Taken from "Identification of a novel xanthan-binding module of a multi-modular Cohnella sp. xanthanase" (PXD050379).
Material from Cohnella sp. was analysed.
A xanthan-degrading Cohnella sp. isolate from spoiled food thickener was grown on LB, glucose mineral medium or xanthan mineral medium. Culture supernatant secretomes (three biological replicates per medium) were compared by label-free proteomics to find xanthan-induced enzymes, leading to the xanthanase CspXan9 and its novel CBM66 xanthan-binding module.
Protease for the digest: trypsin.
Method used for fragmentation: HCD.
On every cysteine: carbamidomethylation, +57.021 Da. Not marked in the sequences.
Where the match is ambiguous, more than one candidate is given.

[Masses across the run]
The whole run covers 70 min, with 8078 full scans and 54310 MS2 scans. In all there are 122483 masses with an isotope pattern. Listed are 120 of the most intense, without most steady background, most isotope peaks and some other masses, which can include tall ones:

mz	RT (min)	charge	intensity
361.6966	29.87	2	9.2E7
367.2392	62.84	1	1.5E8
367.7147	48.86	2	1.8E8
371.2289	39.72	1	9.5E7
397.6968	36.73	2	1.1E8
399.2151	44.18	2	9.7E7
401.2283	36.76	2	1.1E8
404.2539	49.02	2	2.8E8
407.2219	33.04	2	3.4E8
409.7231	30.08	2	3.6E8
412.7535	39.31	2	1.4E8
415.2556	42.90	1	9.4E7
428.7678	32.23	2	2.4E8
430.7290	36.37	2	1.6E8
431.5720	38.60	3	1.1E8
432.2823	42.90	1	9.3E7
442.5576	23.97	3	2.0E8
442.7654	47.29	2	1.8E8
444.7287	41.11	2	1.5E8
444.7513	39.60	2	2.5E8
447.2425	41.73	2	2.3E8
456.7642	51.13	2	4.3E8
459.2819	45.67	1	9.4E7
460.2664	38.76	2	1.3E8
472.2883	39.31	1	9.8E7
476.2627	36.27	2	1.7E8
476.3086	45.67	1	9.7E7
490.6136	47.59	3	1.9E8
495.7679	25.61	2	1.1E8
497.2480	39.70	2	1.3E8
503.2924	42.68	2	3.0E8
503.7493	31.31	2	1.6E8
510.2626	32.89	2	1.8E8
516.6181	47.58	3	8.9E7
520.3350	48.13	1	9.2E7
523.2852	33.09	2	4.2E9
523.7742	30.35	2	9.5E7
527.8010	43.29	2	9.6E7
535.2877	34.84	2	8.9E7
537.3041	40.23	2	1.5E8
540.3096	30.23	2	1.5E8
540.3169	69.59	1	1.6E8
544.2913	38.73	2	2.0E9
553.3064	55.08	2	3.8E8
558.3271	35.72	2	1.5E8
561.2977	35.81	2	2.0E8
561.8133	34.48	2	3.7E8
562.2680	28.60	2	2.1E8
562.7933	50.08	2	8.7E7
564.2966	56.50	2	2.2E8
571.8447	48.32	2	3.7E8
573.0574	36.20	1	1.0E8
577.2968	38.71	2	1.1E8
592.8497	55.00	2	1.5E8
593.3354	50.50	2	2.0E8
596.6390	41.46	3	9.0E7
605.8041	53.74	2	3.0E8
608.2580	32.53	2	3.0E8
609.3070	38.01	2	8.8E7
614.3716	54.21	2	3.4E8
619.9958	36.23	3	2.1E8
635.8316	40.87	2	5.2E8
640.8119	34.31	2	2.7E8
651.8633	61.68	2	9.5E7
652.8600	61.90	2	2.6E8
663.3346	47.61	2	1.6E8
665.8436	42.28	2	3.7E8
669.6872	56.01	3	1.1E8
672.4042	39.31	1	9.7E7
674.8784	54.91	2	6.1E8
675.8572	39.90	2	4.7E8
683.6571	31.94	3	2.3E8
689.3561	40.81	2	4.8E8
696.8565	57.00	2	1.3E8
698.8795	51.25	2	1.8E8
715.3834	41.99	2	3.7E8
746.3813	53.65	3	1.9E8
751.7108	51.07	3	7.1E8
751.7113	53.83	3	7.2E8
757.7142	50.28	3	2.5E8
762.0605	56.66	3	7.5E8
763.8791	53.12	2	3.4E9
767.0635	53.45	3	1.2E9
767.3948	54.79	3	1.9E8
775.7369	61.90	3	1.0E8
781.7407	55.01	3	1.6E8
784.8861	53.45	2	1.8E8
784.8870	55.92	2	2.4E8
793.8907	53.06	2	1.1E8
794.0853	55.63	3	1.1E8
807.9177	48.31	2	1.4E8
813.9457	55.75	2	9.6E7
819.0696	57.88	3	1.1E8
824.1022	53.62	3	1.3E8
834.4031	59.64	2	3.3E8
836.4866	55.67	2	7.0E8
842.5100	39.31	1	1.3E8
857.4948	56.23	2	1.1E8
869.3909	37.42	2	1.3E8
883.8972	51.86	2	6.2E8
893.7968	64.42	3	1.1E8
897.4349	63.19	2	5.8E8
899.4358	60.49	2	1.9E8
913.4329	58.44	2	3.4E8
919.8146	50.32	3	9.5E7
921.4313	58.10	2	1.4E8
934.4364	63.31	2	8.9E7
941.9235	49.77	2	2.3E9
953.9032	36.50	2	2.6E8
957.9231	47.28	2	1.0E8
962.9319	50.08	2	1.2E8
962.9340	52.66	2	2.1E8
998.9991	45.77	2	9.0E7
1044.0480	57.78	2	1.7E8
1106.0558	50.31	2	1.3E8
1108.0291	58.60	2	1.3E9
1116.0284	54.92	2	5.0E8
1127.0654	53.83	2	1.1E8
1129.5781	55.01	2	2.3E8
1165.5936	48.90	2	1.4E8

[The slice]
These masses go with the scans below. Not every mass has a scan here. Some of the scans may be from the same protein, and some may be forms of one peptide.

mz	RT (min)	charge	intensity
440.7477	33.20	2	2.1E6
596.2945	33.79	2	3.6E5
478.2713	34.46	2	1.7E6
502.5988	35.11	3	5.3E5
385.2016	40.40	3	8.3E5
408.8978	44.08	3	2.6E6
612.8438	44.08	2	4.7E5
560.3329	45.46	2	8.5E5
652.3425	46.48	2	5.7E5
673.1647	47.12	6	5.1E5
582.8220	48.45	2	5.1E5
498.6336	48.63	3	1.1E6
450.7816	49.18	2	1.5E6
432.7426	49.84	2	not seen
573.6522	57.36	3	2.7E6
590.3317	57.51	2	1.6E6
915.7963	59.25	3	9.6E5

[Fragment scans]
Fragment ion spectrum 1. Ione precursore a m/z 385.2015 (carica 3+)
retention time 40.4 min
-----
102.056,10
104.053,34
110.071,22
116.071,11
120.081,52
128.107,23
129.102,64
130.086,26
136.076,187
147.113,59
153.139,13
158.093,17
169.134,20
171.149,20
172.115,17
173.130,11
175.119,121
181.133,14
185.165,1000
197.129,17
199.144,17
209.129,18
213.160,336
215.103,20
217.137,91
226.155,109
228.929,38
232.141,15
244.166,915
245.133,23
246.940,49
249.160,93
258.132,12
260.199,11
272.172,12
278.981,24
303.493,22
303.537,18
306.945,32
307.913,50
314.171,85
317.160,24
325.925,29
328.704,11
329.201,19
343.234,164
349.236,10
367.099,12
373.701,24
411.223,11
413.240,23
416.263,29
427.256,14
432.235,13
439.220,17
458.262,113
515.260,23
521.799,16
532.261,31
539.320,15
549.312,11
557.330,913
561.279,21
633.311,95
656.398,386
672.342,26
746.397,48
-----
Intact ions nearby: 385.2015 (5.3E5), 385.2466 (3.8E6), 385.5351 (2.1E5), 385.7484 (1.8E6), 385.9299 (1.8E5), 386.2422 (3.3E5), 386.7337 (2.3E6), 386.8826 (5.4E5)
Sequences that fit:
- YIMLTGHYR, 0.90
From: Cysteine--tRNA ligase (cysS, A0ABT6T9L4, Cohnella hashimotonis)
Labelled peaks: 136.076 = imm. Y, 175.119 = y1+, 633.311 = y5+, 249.160 = a2+, 746.397 = y6+, 104.053 = imm. M, 532.261 = y4+, 317.160 = y5++, 373.701 = y6++, 110.071 = imm. H, 439.220 = y7++, 158.093 = y1-NH3+

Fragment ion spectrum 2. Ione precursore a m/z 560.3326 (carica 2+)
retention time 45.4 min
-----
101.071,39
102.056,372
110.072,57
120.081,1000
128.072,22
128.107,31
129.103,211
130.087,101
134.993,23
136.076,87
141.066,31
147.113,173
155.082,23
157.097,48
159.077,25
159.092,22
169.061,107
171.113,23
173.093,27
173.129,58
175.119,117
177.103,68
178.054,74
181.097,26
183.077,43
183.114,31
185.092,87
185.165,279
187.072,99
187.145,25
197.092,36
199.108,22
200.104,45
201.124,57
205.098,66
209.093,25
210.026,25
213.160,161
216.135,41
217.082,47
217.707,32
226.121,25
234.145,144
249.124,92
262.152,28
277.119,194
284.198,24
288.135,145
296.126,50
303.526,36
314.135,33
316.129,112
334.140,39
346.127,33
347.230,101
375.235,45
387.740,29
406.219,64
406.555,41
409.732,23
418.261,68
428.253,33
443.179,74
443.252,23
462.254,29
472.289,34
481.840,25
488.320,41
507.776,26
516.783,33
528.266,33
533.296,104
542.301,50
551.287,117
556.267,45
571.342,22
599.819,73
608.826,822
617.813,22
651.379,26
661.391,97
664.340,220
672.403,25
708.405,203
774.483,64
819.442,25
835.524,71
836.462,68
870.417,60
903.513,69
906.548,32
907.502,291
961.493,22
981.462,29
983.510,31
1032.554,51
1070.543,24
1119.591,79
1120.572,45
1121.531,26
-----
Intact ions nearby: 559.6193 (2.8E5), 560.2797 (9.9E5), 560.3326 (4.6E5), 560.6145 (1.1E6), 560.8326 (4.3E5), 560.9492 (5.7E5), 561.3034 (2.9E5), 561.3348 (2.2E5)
Sequences that fit:
- LVAQGYILSR, 0.99
From: DUF350 domain-containing protein (KB449_35270, A0ABT6TWA2, Cohnella hashimotonis)
Labelled peaks: 907.502 = y8+, 185.165 = a2+, 708.405 = y6+, 213.160 = b2+, 175.119 = y1+, 136.076 = imm. Y, 836.462 = y7+, 375.235 = y3+, 488.320 = y4+, 101.071 = imm. Q, 262.152 = y2+, 651.379 = y5+, 819.442 = y7-NH3+, 284.198 = b3+, 409.732 = y7-H2O++

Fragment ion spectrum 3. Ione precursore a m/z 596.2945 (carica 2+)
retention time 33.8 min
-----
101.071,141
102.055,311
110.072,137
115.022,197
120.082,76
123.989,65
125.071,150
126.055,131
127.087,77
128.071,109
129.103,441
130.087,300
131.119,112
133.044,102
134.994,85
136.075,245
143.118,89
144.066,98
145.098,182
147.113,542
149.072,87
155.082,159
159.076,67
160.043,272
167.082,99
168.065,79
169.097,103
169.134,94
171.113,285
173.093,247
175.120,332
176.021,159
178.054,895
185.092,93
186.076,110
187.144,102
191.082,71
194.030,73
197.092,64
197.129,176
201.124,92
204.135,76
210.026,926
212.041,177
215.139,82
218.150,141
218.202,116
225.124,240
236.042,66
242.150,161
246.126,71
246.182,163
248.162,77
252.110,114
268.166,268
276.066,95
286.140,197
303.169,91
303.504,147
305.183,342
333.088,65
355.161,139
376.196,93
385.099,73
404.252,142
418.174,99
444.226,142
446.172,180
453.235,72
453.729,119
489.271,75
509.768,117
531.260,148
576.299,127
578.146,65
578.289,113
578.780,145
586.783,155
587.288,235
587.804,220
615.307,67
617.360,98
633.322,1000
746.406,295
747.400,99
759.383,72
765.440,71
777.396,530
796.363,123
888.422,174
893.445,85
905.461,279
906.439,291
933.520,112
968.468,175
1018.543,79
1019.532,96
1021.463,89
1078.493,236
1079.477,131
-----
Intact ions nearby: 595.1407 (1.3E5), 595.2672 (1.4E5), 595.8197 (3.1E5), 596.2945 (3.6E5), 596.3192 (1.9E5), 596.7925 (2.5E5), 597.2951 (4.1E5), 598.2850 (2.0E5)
Sequences that fit:
- LGDCIGSGGEVK, 0.90
From: S4 domain-containing protein YaaA (yaaA, A0ABT6TRI2, Cohnella hashimotonis)
Labelled peaks: 633.322 = y7+, 147.113 = y1+, 129.103 = y1-H2O+, 102.055 = imm. E, 130.087 = y1-NH3+, 746.406 = y8+, 906.439 = y9+, 171.113 = b2+, 1078.493 = y11+, 587.288 = precursor-H2O++, 286.140 = b3+, 446.172 = b4+, 888.422 = y9-H2O+, 246.182 = y2+, 576.299 = y6+, 133.044 = imm. C(cam), 418.174 = a4+, 1021.463 = y10+, 143.118 = a2+, 489.271 = y5+, 615.307 = y7-H2O+, 333.088 = internal-GDC

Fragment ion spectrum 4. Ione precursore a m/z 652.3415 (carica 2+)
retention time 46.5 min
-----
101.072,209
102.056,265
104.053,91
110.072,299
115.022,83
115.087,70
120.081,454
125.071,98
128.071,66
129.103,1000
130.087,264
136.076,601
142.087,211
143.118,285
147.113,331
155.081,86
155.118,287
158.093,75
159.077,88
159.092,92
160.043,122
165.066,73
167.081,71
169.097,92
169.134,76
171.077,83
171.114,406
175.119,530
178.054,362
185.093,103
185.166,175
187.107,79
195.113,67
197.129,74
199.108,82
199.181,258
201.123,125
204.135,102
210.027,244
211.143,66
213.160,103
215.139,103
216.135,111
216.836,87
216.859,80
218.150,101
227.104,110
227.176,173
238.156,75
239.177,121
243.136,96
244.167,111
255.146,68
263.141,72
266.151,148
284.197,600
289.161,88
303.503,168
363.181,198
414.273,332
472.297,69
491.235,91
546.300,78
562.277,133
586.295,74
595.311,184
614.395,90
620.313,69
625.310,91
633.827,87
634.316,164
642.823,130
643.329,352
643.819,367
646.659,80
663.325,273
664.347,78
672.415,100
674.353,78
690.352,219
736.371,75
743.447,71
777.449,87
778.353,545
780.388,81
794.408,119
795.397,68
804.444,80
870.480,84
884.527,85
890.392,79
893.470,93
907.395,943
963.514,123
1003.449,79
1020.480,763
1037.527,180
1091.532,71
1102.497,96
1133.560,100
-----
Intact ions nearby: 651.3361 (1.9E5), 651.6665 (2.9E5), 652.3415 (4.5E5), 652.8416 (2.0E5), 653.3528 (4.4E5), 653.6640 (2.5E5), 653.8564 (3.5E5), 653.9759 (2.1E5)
Sequences that fit:
- GIILEDTAQGMR, 0.99
From: Cysteine--tRNA ligase (cysS, A0ABT6T9L4, Cohnella hashimotonis)
Labelled peaks: 907.395 = y8+, 1020.480 = y9+, 284.197 = b3+, 778.353 = y7+, 175.119 = y1+, 171.114 = b2+, 643.819 = precursor-NH3++, 643.329 = precursor-H2O++, 143.118 = a2+, 663.325 = y6+, 102.056 = imm. E, 101.072 = imm. Q, 363.181 = y3+, 562.277 = y5+, 1133.560 = y10+, 104.053 = imm. M, 491.235 = y4+, 1003.449 = y9-NH3+, 158.093 = y1-NH3+

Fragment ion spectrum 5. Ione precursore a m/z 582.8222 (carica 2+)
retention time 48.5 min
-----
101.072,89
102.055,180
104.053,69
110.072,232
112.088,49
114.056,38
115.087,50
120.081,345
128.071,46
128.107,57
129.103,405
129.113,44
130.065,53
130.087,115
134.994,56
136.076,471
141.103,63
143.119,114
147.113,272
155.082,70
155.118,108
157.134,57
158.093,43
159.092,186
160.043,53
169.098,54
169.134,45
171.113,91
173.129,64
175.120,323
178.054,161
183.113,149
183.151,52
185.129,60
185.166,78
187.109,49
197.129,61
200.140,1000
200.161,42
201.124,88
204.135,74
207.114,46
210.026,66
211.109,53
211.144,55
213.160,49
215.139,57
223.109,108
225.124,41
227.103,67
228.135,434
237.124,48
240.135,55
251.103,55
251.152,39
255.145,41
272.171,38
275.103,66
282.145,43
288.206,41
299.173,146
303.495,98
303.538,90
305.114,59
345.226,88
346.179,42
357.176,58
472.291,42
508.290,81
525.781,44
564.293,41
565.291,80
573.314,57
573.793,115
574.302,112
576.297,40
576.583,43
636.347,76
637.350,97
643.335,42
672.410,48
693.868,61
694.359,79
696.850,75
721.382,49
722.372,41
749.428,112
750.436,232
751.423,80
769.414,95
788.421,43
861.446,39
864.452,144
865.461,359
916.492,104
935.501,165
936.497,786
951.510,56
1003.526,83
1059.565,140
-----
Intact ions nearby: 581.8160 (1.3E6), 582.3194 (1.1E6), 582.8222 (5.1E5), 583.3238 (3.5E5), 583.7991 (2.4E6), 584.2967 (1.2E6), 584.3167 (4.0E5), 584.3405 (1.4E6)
Sequences that fit:
- NLADLQYGIR with an M+2 precursor, 0.99
From: Cysteine--tRNA ligase (cysS, A0ABT6T9L4, Cohnella hashimotonis)
Labelled peaks: 200.140 = a2+, 936.497 = y8+ M+1, 136.076 = imm. Y, 228.135 = b2+, 865.461 = y7+ M+1, 175.120 = y1+, 750.436 = y6+ M+1, 935.501 = y8+, 299.173 = b3+, 864.452 = y7+, 749.428 = y6+, 637.350 = y5+ M+1, 101.072 = imm. Q, 345.226 = y3+, 508.290 = y4+, 636.347 = y5+, 357.176 = internal-DLQ, 211.109 = b2-NH3+, 112.088 = imm. R-NH3, 129.113 = imm. R, 158.093 = y1-NH3+, 282.145 = b3-NH3+, 288.206 = y2+

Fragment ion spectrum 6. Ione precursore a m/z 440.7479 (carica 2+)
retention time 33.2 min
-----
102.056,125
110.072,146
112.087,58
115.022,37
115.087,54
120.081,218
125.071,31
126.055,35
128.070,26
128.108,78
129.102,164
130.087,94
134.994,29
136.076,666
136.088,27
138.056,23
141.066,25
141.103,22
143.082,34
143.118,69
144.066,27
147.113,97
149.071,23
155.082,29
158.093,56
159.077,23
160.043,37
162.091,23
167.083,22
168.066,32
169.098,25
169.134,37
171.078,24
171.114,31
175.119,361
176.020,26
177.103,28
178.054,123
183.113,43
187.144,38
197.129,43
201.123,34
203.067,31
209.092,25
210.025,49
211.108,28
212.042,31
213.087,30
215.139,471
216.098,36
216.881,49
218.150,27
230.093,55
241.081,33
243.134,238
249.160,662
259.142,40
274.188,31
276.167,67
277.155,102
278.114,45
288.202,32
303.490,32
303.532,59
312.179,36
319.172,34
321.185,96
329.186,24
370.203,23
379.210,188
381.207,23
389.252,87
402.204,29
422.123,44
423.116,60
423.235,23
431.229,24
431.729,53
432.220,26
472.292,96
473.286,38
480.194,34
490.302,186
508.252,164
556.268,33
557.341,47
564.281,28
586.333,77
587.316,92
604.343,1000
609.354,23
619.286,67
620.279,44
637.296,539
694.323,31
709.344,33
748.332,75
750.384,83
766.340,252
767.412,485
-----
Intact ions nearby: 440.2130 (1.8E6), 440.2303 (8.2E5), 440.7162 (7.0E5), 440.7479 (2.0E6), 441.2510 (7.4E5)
Sequences that fit:
- IYNTLTR, 0.95
From: Cysteine--tRNA ligase (cysS, A0ABT6T9L4, Cohnella hashimotonis)
Labelled peaks: 604.343 = y5+, 136.076 = imm. Y, 249.160 = a2+, 767.412 = y6+, 215.139 = internal-TL, 175.119 = y1+, 490.302 = y4+, 277.155 = b2+, 472.292 = y4-H2O+, 587.316 = b5-H2O+, 389.252 = y3+, 750.384 = y6-NH3+, 586.333 = y5-H2O+, 276.167 = y2+, 112.087 = imm. R-NH3, 158.093 = y1-NH3+, 278.114 = internal-YN, 197.129 = internal-TL-H2O, 259.142 = b2-H2O+, 187.144 = internal-TL-CO, 216.098 = internal-NT

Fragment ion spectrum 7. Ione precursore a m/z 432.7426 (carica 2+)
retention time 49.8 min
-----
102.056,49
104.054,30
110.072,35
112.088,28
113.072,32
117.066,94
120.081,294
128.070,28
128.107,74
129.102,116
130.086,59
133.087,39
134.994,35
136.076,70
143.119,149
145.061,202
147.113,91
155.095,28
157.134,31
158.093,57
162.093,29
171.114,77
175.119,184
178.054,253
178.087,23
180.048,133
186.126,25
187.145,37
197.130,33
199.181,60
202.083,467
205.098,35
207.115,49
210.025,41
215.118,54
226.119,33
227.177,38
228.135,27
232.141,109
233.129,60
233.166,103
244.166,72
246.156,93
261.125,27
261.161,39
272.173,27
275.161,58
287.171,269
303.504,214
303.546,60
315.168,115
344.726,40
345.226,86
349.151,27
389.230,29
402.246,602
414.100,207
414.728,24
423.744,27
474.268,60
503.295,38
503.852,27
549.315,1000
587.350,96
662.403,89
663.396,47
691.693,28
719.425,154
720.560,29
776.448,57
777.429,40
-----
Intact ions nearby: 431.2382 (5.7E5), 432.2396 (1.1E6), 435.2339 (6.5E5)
Sequences that fit:
- SGGLLMTGK with an M+1 precursor, 0.95
From: Glycoside hydrolase family 31 protein (KB449_01340, A0ABT6T9S7, Cohnella hashimotonis)
Labelled peaks: 549.315 = y5+, 202.083 = b3+, 287.171 = y3-H2O+, 145.061 = b2+, 719.425 = y7+, 315.168 = b4+, 117.066 = a2+, 147.113 = y1+, 662.403 = y6+, 130.086 = y1-NH3+, 275.161 = y5++, 776.448 = y8+, 104.054 = imm. M, 186.126 = y2-H2O+

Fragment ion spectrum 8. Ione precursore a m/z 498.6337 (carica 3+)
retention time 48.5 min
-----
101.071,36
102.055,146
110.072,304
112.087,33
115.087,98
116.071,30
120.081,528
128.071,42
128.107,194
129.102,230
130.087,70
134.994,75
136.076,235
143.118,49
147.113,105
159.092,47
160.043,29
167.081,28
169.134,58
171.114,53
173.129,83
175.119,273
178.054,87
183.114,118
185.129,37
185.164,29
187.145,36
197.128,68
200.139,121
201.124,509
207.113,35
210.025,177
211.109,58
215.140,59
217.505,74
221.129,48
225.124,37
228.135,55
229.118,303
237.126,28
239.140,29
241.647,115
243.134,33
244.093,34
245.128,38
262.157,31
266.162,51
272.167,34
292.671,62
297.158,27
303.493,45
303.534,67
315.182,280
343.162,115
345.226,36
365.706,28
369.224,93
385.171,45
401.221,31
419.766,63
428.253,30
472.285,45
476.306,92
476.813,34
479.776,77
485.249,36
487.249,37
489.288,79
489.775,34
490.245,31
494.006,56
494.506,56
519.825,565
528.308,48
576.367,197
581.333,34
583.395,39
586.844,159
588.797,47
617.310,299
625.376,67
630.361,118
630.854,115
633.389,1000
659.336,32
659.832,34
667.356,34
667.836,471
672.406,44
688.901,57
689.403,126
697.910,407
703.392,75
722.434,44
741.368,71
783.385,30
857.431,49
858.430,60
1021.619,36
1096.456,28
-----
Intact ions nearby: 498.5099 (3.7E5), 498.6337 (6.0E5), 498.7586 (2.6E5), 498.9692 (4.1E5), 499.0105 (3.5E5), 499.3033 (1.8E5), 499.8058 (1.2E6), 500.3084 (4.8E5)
Sequences that fit:
- VENISIVTLRPPR, 0.99
From: DUF3388 domain-containing protein (KB449_14295, A0ABT6TH20, Cohnella hashimotonis)
Labelled peaks: 633.389 = y11++, 519.825 = y9++, 201.124 = a2+, 697.910 = y12++, 229.118 = b2+, 175.119 = y1+, 576.367 = y10++, 102.055 = imm. E, 689.403 = y12-NH3++, 343.162 = b3+, 369.224 = y3+, 476.306 = y8++, 419.766 = y7++, 211.109 = b2-H2O+, 688.901 = y12-H2O++, 722.434 = y6-NH3+, 1021.619 = y9-NH3+, 112.087 = imm. R-NH3, 428.253 = internal-NISI

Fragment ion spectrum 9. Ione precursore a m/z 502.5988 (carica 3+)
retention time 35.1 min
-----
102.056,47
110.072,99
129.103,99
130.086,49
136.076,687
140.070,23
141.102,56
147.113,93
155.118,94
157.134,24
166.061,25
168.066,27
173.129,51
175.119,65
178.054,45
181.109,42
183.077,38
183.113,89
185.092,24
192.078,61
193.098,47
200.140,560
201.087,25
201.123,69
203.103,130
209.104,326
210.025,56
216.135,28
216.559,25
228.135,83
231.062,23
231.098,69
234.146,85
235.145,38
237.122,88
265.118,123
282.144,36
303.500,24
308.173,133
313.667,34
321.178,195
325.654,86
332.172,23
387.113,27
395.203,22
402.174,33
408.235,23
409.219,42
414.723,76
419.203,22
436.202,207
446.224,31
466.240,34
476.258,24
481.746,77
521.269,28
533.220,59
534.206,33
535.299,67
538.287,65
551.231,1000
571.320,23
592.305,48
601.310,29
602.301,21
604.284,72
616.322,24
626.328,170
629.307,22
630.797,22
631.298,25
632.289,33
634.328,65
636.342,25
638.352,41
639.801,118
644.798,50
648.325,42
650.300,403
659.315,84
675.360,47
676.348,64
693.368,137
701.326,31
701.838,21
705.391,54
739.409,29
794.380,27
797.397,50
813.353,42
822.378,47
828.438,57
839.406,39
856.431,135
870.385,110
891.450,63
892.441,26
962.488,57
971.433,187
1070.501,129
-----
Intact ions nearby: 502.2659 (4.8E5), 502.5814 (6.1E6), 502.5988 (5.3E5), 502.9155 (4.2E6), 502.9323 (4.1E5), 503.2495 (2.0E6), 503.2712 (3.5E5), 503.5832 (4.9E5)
Sequences that fit:
- TESIIAGSVCANKR, 0.90
From: DUF3388 domain-containing protein (KB449_14295, A0ABT6TH20, Cohnella hashimotonis)
Labelled peaks: 203.103 = a2+, 481.746 = y9++, 231.098 = b2+, 175.119 = y1+, 538.287 = y10++, 891.450 = y8+, 962.488 = y9+, 102.056 = imm. E, 648.325 = y5+, 638.352 = y12++, 446.224 = y8++, 631.298 = y5-NH3+

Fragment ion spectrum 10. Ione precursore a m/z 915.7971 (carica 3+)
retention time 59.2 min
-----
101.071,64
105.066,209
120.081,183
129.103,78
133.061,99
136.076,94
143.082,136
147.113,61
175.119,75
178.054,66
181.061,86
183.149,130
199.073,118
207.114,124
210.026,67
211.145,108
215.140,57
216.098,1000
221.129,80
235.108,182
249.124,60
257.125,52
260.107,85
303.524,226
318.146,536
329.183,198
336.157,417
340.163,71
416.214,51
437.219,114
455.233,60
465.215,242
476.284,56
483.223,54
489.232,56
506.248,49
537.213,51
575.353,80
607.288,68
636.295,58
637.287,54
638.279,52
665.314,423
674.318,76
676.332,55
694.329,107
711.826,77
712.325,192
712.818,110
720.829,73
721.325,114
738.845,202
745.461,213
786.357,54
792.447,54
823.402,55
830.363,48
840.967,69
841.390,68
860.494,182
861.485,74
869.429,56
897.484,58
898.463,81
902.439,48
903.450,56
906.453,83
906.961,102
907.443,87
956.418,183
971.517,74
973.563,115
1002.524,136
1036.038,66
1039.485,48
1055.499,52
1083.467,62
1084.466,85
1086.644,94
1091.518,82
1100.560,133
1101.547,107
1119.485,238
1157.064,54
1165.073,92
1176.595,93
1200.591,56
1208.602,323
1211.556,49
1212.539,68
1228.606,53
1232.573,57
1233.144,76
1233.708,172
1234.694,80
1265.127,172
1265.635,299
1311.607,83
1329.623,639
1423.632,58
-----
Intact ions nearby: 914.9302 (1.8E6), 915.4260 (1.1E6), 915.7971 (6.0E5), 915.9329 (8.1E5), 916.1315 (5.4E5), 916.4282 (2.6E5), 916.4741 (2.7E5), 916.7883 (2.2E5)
Sequences that fit:
- SQLSEEEM(+15.99)NPHNVFIIDGIVSTIR with an M+1 precursor, 0.98
From: DUF3388 domain-containing protein (KB449_14295, A0ABT6TH20, Cohnella hashimotonis)
Labelled peaks: 216.098 = b2+, 1208.602 = y21++, 1265.635 = y22++ M+1, 745.461 = y7+, 329.183 = b3+, 120.081 = imm. F, 860.494 = y8+, 1265.127 = y22++, 1233.708 = y11+, 1100.560 = y19++, 199.073 = b2-NH3+, 973.563 = y9+, 1086.644 = y10+, 1176.595 = y21-CH4SO++, 1165.073 = y20++, 575.353 = y5+, 1233.144 = y22-CH4SO++, 175.119 = y1+, 971.517 = y17++, 840.967 = y15++, 1036.038 = y18++, 101.071 = imm. Q, 476.284 = y4+, 792.447 = y14++, 416.214 = b4+

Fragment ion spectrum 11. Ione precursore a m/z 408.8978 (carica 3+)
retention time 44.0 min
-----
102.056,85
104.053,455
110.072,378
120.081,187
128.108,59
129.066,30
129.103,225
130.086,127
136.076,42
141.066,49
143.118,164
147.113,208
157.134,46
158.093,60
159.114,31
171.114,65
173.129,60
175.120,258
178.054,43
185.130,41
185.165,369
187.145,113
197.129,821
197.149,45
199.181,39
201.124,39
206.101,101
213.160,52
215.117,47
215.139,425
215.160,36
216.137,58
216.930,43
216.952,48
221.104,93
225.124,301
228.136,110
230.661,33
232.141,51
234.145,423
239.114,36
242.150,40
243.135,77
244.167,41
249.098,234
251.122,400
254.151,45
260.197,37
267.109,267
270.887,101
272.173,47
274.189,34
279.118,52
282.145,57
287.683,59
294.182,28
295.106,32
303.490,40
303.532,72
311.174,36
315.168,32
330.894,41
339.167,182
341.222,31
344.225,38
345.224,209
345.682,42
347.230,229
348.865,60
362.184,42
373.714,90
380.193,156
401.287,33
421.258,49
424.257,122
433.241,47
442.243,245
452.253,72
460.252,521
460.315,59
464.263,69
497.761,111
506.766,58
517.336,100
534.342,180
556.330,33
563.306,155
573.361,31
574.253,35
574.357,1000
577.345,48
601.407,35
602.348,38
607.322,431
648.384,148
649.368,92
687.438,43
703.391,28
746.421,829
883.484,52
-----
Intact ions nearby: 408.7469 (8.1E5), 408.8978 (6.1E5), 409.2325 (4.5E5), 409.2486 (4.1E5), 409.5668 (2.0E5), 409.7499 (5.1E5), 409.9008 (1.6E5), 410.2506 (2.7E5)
Sequences that fit:
- VIEHPDIFVR, 0.99
From: DUF3388 domain-containing protein (KB449_14295, A0ABT6TH20, Cohnella hashimotonis)
Labelled peaks: 746.421 = y6+, 110.072 = imm. H, 185.165 = a2+, 175.120 = y1+, 442.243 = y7++, 120.081 = imm. F, 534.342 = y4+, 380.193 = internal-IEH, 563.306 = y9++, 497.761 = y8-H2O++, 649.368 = y5+, 373.714 = y6++, 102.056 = imm. E, 158.093 = y1-NH3+, 506.766 = y8++, 213.160 = b2+, 883.484 = y7+, 421.258 = y3+, 433.241 = y7-H2O++, 362.184 = internal-IEH-H2O, 274.189 = y2+

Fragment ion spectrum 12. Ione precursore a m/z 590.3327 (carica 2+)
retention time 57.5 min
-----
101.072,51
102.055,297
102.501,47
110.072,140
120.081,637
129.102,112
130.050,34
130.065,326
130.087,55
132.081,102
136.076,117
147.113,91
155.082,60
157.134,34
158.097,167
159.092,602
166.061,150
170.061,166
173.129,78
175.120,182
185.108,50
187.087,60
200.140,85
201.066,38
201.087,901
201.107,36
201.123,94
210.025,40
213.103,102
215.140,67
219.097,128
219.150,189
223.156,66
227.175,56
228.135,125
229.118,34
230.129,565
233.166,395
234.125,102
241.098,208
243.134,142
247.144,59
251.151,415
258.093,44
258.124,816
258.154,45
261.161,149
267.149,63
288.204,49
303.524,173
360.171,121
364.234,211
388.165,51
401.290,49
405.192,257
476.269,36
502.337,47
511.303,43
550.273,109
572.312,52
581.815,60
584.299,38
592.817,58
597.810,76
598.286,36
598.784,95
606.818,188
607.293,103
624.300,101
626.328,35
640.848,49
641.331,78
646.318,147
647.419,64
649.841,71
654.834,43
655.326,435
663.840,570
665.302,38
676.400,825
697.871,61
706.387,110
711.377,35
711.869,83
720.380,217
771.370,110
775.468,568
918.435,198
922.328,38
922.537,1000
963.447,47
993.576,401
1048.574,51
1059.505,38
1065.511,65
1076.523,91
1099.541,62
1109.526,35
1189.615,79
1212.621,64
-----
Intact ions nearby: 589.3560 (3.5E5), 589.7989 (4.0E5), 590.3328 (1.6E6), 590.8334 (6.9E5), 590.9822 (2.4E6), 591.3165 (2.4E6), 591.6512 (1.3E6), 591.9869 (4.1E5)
Sequences that fit:
- WAFVSSTLLR, 0.99
From: DUF3388 domain-containing protein (KB449_14295, A0ABT6TH20, Cohnella hashimotonis)
Labelled peaks: 922.537 = y8+, 676.400 = y6+, 258.124 = b2+, 120.081 = imm. F, 159.092 = imm. W, 775.468 = y7+, 230.129 = a2+, 993.576 = y9+, 405.192 = b3+, 175.120 = y1+, 581.815 = precursor-NH3++, 401.290 = y3+, 288.204 = y2+, 502.337 = y4+
Likely interfering peptide: IHIFDKDTELNILEA, charge 3, m/z 590.98; its peaks: 219.097 = y2+, 251.151 = b2+, 364.234 = b3+, 511.303 = b4+, 626.328 = b5+, 1099.541 = b9+

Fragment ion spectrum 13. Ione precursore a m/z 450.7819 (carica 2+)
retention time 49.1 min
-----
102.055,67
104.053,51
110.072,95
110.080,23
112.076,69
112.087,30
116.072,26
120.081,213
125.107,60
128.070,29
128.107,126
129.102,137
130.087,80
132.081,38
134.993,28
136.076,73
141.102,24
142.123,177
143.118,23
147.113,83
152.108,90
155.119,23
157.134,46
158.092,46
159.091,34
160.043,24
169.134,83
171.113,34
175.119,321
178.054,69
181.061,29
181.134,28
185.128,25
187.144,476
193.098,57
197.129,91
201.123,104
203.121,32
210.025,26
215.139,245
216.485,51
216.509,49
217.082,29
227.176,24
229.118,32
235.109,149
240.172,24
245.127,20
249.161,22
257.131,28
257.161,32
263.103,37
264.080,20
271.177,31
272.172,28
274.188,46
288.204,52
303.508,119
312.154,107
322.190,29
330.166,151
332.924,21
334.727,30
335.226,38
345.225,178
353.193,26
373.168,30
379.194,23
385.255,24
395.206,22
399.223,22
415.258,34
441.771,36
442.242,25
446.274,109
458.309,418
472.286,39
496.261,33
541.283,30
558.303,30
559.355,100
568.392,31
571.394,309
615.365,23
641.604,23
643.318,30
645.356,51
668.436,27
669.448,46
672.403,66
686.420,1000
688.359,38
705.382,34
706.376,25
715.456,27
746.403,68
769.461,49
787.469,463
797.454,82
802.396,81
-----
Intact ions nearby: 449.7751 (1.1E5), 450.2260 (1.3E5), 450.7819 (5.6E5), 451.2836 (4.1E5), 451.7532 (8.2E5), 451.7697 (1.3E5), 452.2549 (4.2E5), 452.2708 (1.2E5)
Sequences that fit:
- LTDILAVR, 0.99
From: DUF3388 domain-containing protein (KB449_14295, A0ABT6TH20, Cohnella hashimotonis)
Labelled peaks: 686.420 = y6+, 187.144 = a2+, 787.469 = y7+, 458.309 = y4+, 175.119 = y1+, 571.394 = y5+, 215.139 = b2+, 345.225 = y3+, 330.166 = b3+, 312.154 = b3-H2O+, 201.123 = internal-DI-CO, 197.129 = b2-H2O+, 769.461 = y7-H2O+, 158.092 = y1-NH3+, 157.134 = internal-LA-CO, 274.188 = y2+, 441.771 = precursor-H2O++, 171.113 = internal-AV, 229.118 = internal-DI, 257.161 = y2-NH3+, 112.087 = imm. R-NH3, 217.082 = internal-TD, 185.128 = internal-LA, 227.176 = internal-IL, 143.118 = internal-AV-CO

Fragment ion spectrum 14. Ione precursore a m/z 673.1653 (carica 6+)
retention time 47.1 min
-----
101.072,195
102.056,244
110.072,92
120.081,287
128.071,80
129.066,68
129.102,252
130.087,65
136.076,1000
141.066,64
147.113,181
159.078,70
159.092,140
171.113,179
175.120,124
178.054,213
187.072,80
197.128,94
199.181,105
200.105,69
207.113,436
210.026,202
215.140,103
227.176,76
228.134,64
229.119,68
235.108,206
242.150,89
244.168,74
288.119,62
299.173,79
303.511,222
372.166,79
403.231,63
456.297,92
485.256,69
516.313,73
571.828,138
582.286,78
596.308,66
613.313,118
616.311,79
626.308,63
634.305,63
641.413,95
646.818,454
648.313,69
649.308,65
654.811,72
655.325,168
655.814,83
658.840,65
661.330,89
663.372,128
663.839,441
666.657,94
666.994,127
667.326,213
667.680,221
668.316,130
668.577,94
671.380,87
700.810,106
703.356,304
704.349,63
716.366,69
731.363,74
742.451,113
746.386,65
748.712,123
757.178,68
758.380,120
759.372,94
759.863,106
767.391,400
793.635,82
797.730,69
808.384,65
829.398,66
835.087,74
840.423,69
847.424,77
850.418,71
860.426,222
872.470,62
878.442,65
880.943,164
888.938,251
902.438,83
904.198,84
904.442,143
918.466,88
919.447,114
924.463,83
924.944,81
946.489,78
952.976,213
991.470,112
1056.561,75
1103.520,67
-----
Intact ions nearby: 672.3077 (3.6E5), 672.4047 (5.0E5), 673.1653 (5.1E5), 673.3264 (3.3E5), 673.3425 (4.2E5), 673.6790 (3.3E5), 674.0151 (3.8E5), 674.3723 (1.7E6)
Sequences that fit:
- YAGETLDIHGGGNDLQFPHHECEIAQSEALTGKPLAR with an M+2 precursor, 0.85
From: Cysteine--tRNA ligase (cysS, A0ABT6T9L4, Cohnella hashimotonis)
Labelled peaks: 136.076 = imm. Y, 207.113 = a2+, 120.081 = imm. F, 102.056 = imm. E, 235.108 = b2+, 101.072 = imm. Q, 571.828 = y11++, 175.120 = y1+, 748.712 = y20+++, 742.451 = y7+, 700.810 = b14++, 641.413 = y6+, 110.072 = imm. H, 456.297 = y4+, 671.380 = y13++, 716.366 = y19+++, 797.730 = y21+++, 840.423 = y22+++, 288.119 = internal-GET, 872.470 = y16++

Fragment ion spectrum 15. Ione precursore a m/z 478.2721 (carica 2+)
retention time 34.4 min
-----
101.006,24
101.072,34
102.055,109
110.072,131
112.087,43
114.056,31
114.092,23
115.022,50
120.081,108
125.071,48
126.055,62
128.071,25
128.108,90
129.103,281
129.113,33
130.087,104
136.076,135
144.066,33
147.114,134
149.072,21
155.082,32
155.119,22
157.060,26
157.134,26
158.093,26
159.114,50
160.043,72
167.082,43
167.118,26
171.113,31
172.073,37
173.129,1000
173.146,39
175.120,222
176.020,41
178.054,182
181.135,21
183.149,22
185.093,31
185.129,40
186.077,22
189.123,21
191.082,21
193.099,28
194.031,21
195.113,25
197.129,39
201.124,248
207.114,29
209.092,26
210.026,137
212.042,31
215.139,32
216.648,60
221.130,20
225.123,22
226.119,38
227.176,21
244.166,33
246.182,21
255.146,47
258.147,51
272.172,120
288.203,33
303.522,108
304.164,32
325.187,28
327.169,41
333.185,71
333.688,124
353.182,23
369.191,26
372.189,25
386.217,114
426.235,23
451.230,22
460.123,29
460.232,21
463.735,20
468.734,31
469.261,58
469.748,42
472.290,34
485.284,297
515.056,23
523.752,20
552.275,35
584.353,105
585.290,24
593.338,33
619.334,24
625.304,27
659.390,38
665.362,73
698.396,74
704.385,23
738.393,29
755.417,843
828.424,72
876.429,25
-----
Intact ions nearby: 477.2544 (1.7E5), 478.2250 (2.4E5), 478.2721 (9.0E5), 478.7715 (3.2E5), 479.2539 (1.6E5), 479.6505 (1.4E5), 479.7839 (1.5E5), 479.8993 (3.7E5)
Sequences that fit:
- SIGNVVNPR, 0.99
From: Cysteine--tRNA ligase (cysS, A0ABT6T9L4, Cohnella hashimotonis)
Labelled peaks: 173.129 = a2+, 755.417 = y7+, 485.284 = y4+, 201.124 = b2+, 175.120 = y1+, 272.172 = y2+, 386.217 = y3+, 584.353 = y5+, 698.396 = y6+, 469.261 = precursor-H2O++, 258.147 = b3+, 255.146 = y2-NH3+, 112.087 = imm. R-NH3, 172.073 = internal-GN, 129.113 = imm. R, 171.113 = internal-IG, 738.393 = y7-NH3+, 158.093 = y1-NH3+, 369.191 = y3-NH3+, 372.189 = b4+

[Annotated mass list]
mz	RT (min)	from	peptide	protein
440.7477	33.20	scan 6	IYNTLTR	cysS
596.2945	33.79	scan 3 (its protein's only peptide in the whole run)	LGDCIGSGGEVK	yaaA (rests on one peptide)
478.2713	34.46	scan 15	SIGNVVNPR	cysS
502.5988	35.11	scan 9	TESIIAGSVCANKR	DUF3388 domain-containing protein (A0ABT6TH20)
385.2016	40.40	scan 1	YIMLTGHYR	cysS
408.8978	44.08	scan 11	VIEHPDIFVR	DUF3388 domain-containing protein (A0ABT6TH20)
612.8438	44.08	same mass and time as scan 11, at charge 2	VIEHPDIFVR	DUF3388 domain-containing protein (A0ABT6TH20)
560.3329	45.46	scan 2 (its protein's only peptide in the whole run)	LVAQGYILSR	DUF350 domain-containing protein (A0ABT6TWA2) (rests on one peptide)
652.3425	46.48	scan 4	GIILEDTAQGMR	cysS
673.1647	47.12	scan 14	YAGETLDIHGGGNDLQFPHHECEIAQSEALTGKPLAR with an M+2 precursor	cysS
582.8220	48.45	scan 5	NLADLQYGIR with an M+2 precursor	cysS
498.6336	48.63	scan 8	VENISIVTLRPPR	DUF3388 domain-containing protein (A0ABT6TH20)
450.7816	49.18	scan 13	LTDILAVR	DUF3388 domain-containing protein (A0ABT6TH20)
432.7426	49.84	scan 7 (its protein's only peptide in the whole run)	SGGLLMTGK with an M+1 precursor	Glycoside hydrolase family 31 protein (A0ABT6T9S7) (rests on one peptide)
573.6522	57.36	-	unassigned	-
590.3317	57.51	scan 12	WAFVSSTLLR	DUF3388 domain-containing protein (A0ABT6TH20)
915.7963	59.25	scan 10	SQLSEEEM(+15.99)NPHNVFIIDGIVSTIR with an M+1 precursor	DUF3388 domain-containing protein (A0ABT6TH20)

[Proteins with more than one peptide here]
- Scans 1, 4, 5, 6, 14 and 15: 6 peptides of Cysteine--tRNA ligase (cysS, A0ABT6T9L4, Cohnella hashimotonis). These scans cover residues 5-11, 159-168, 216-252, 270-278, 291-299 and 452-463 of its 467 residues.
- Scans 8, 9, 10, 11, 12 and 13: 6 peptides of DUF3388 domain-containing protein (KB449_14295, A0ABT6TH20, Cohnella hashimotonis). These scans cover residues 67-87, 139-162, 167-190 and 210-219 of its 256 residues.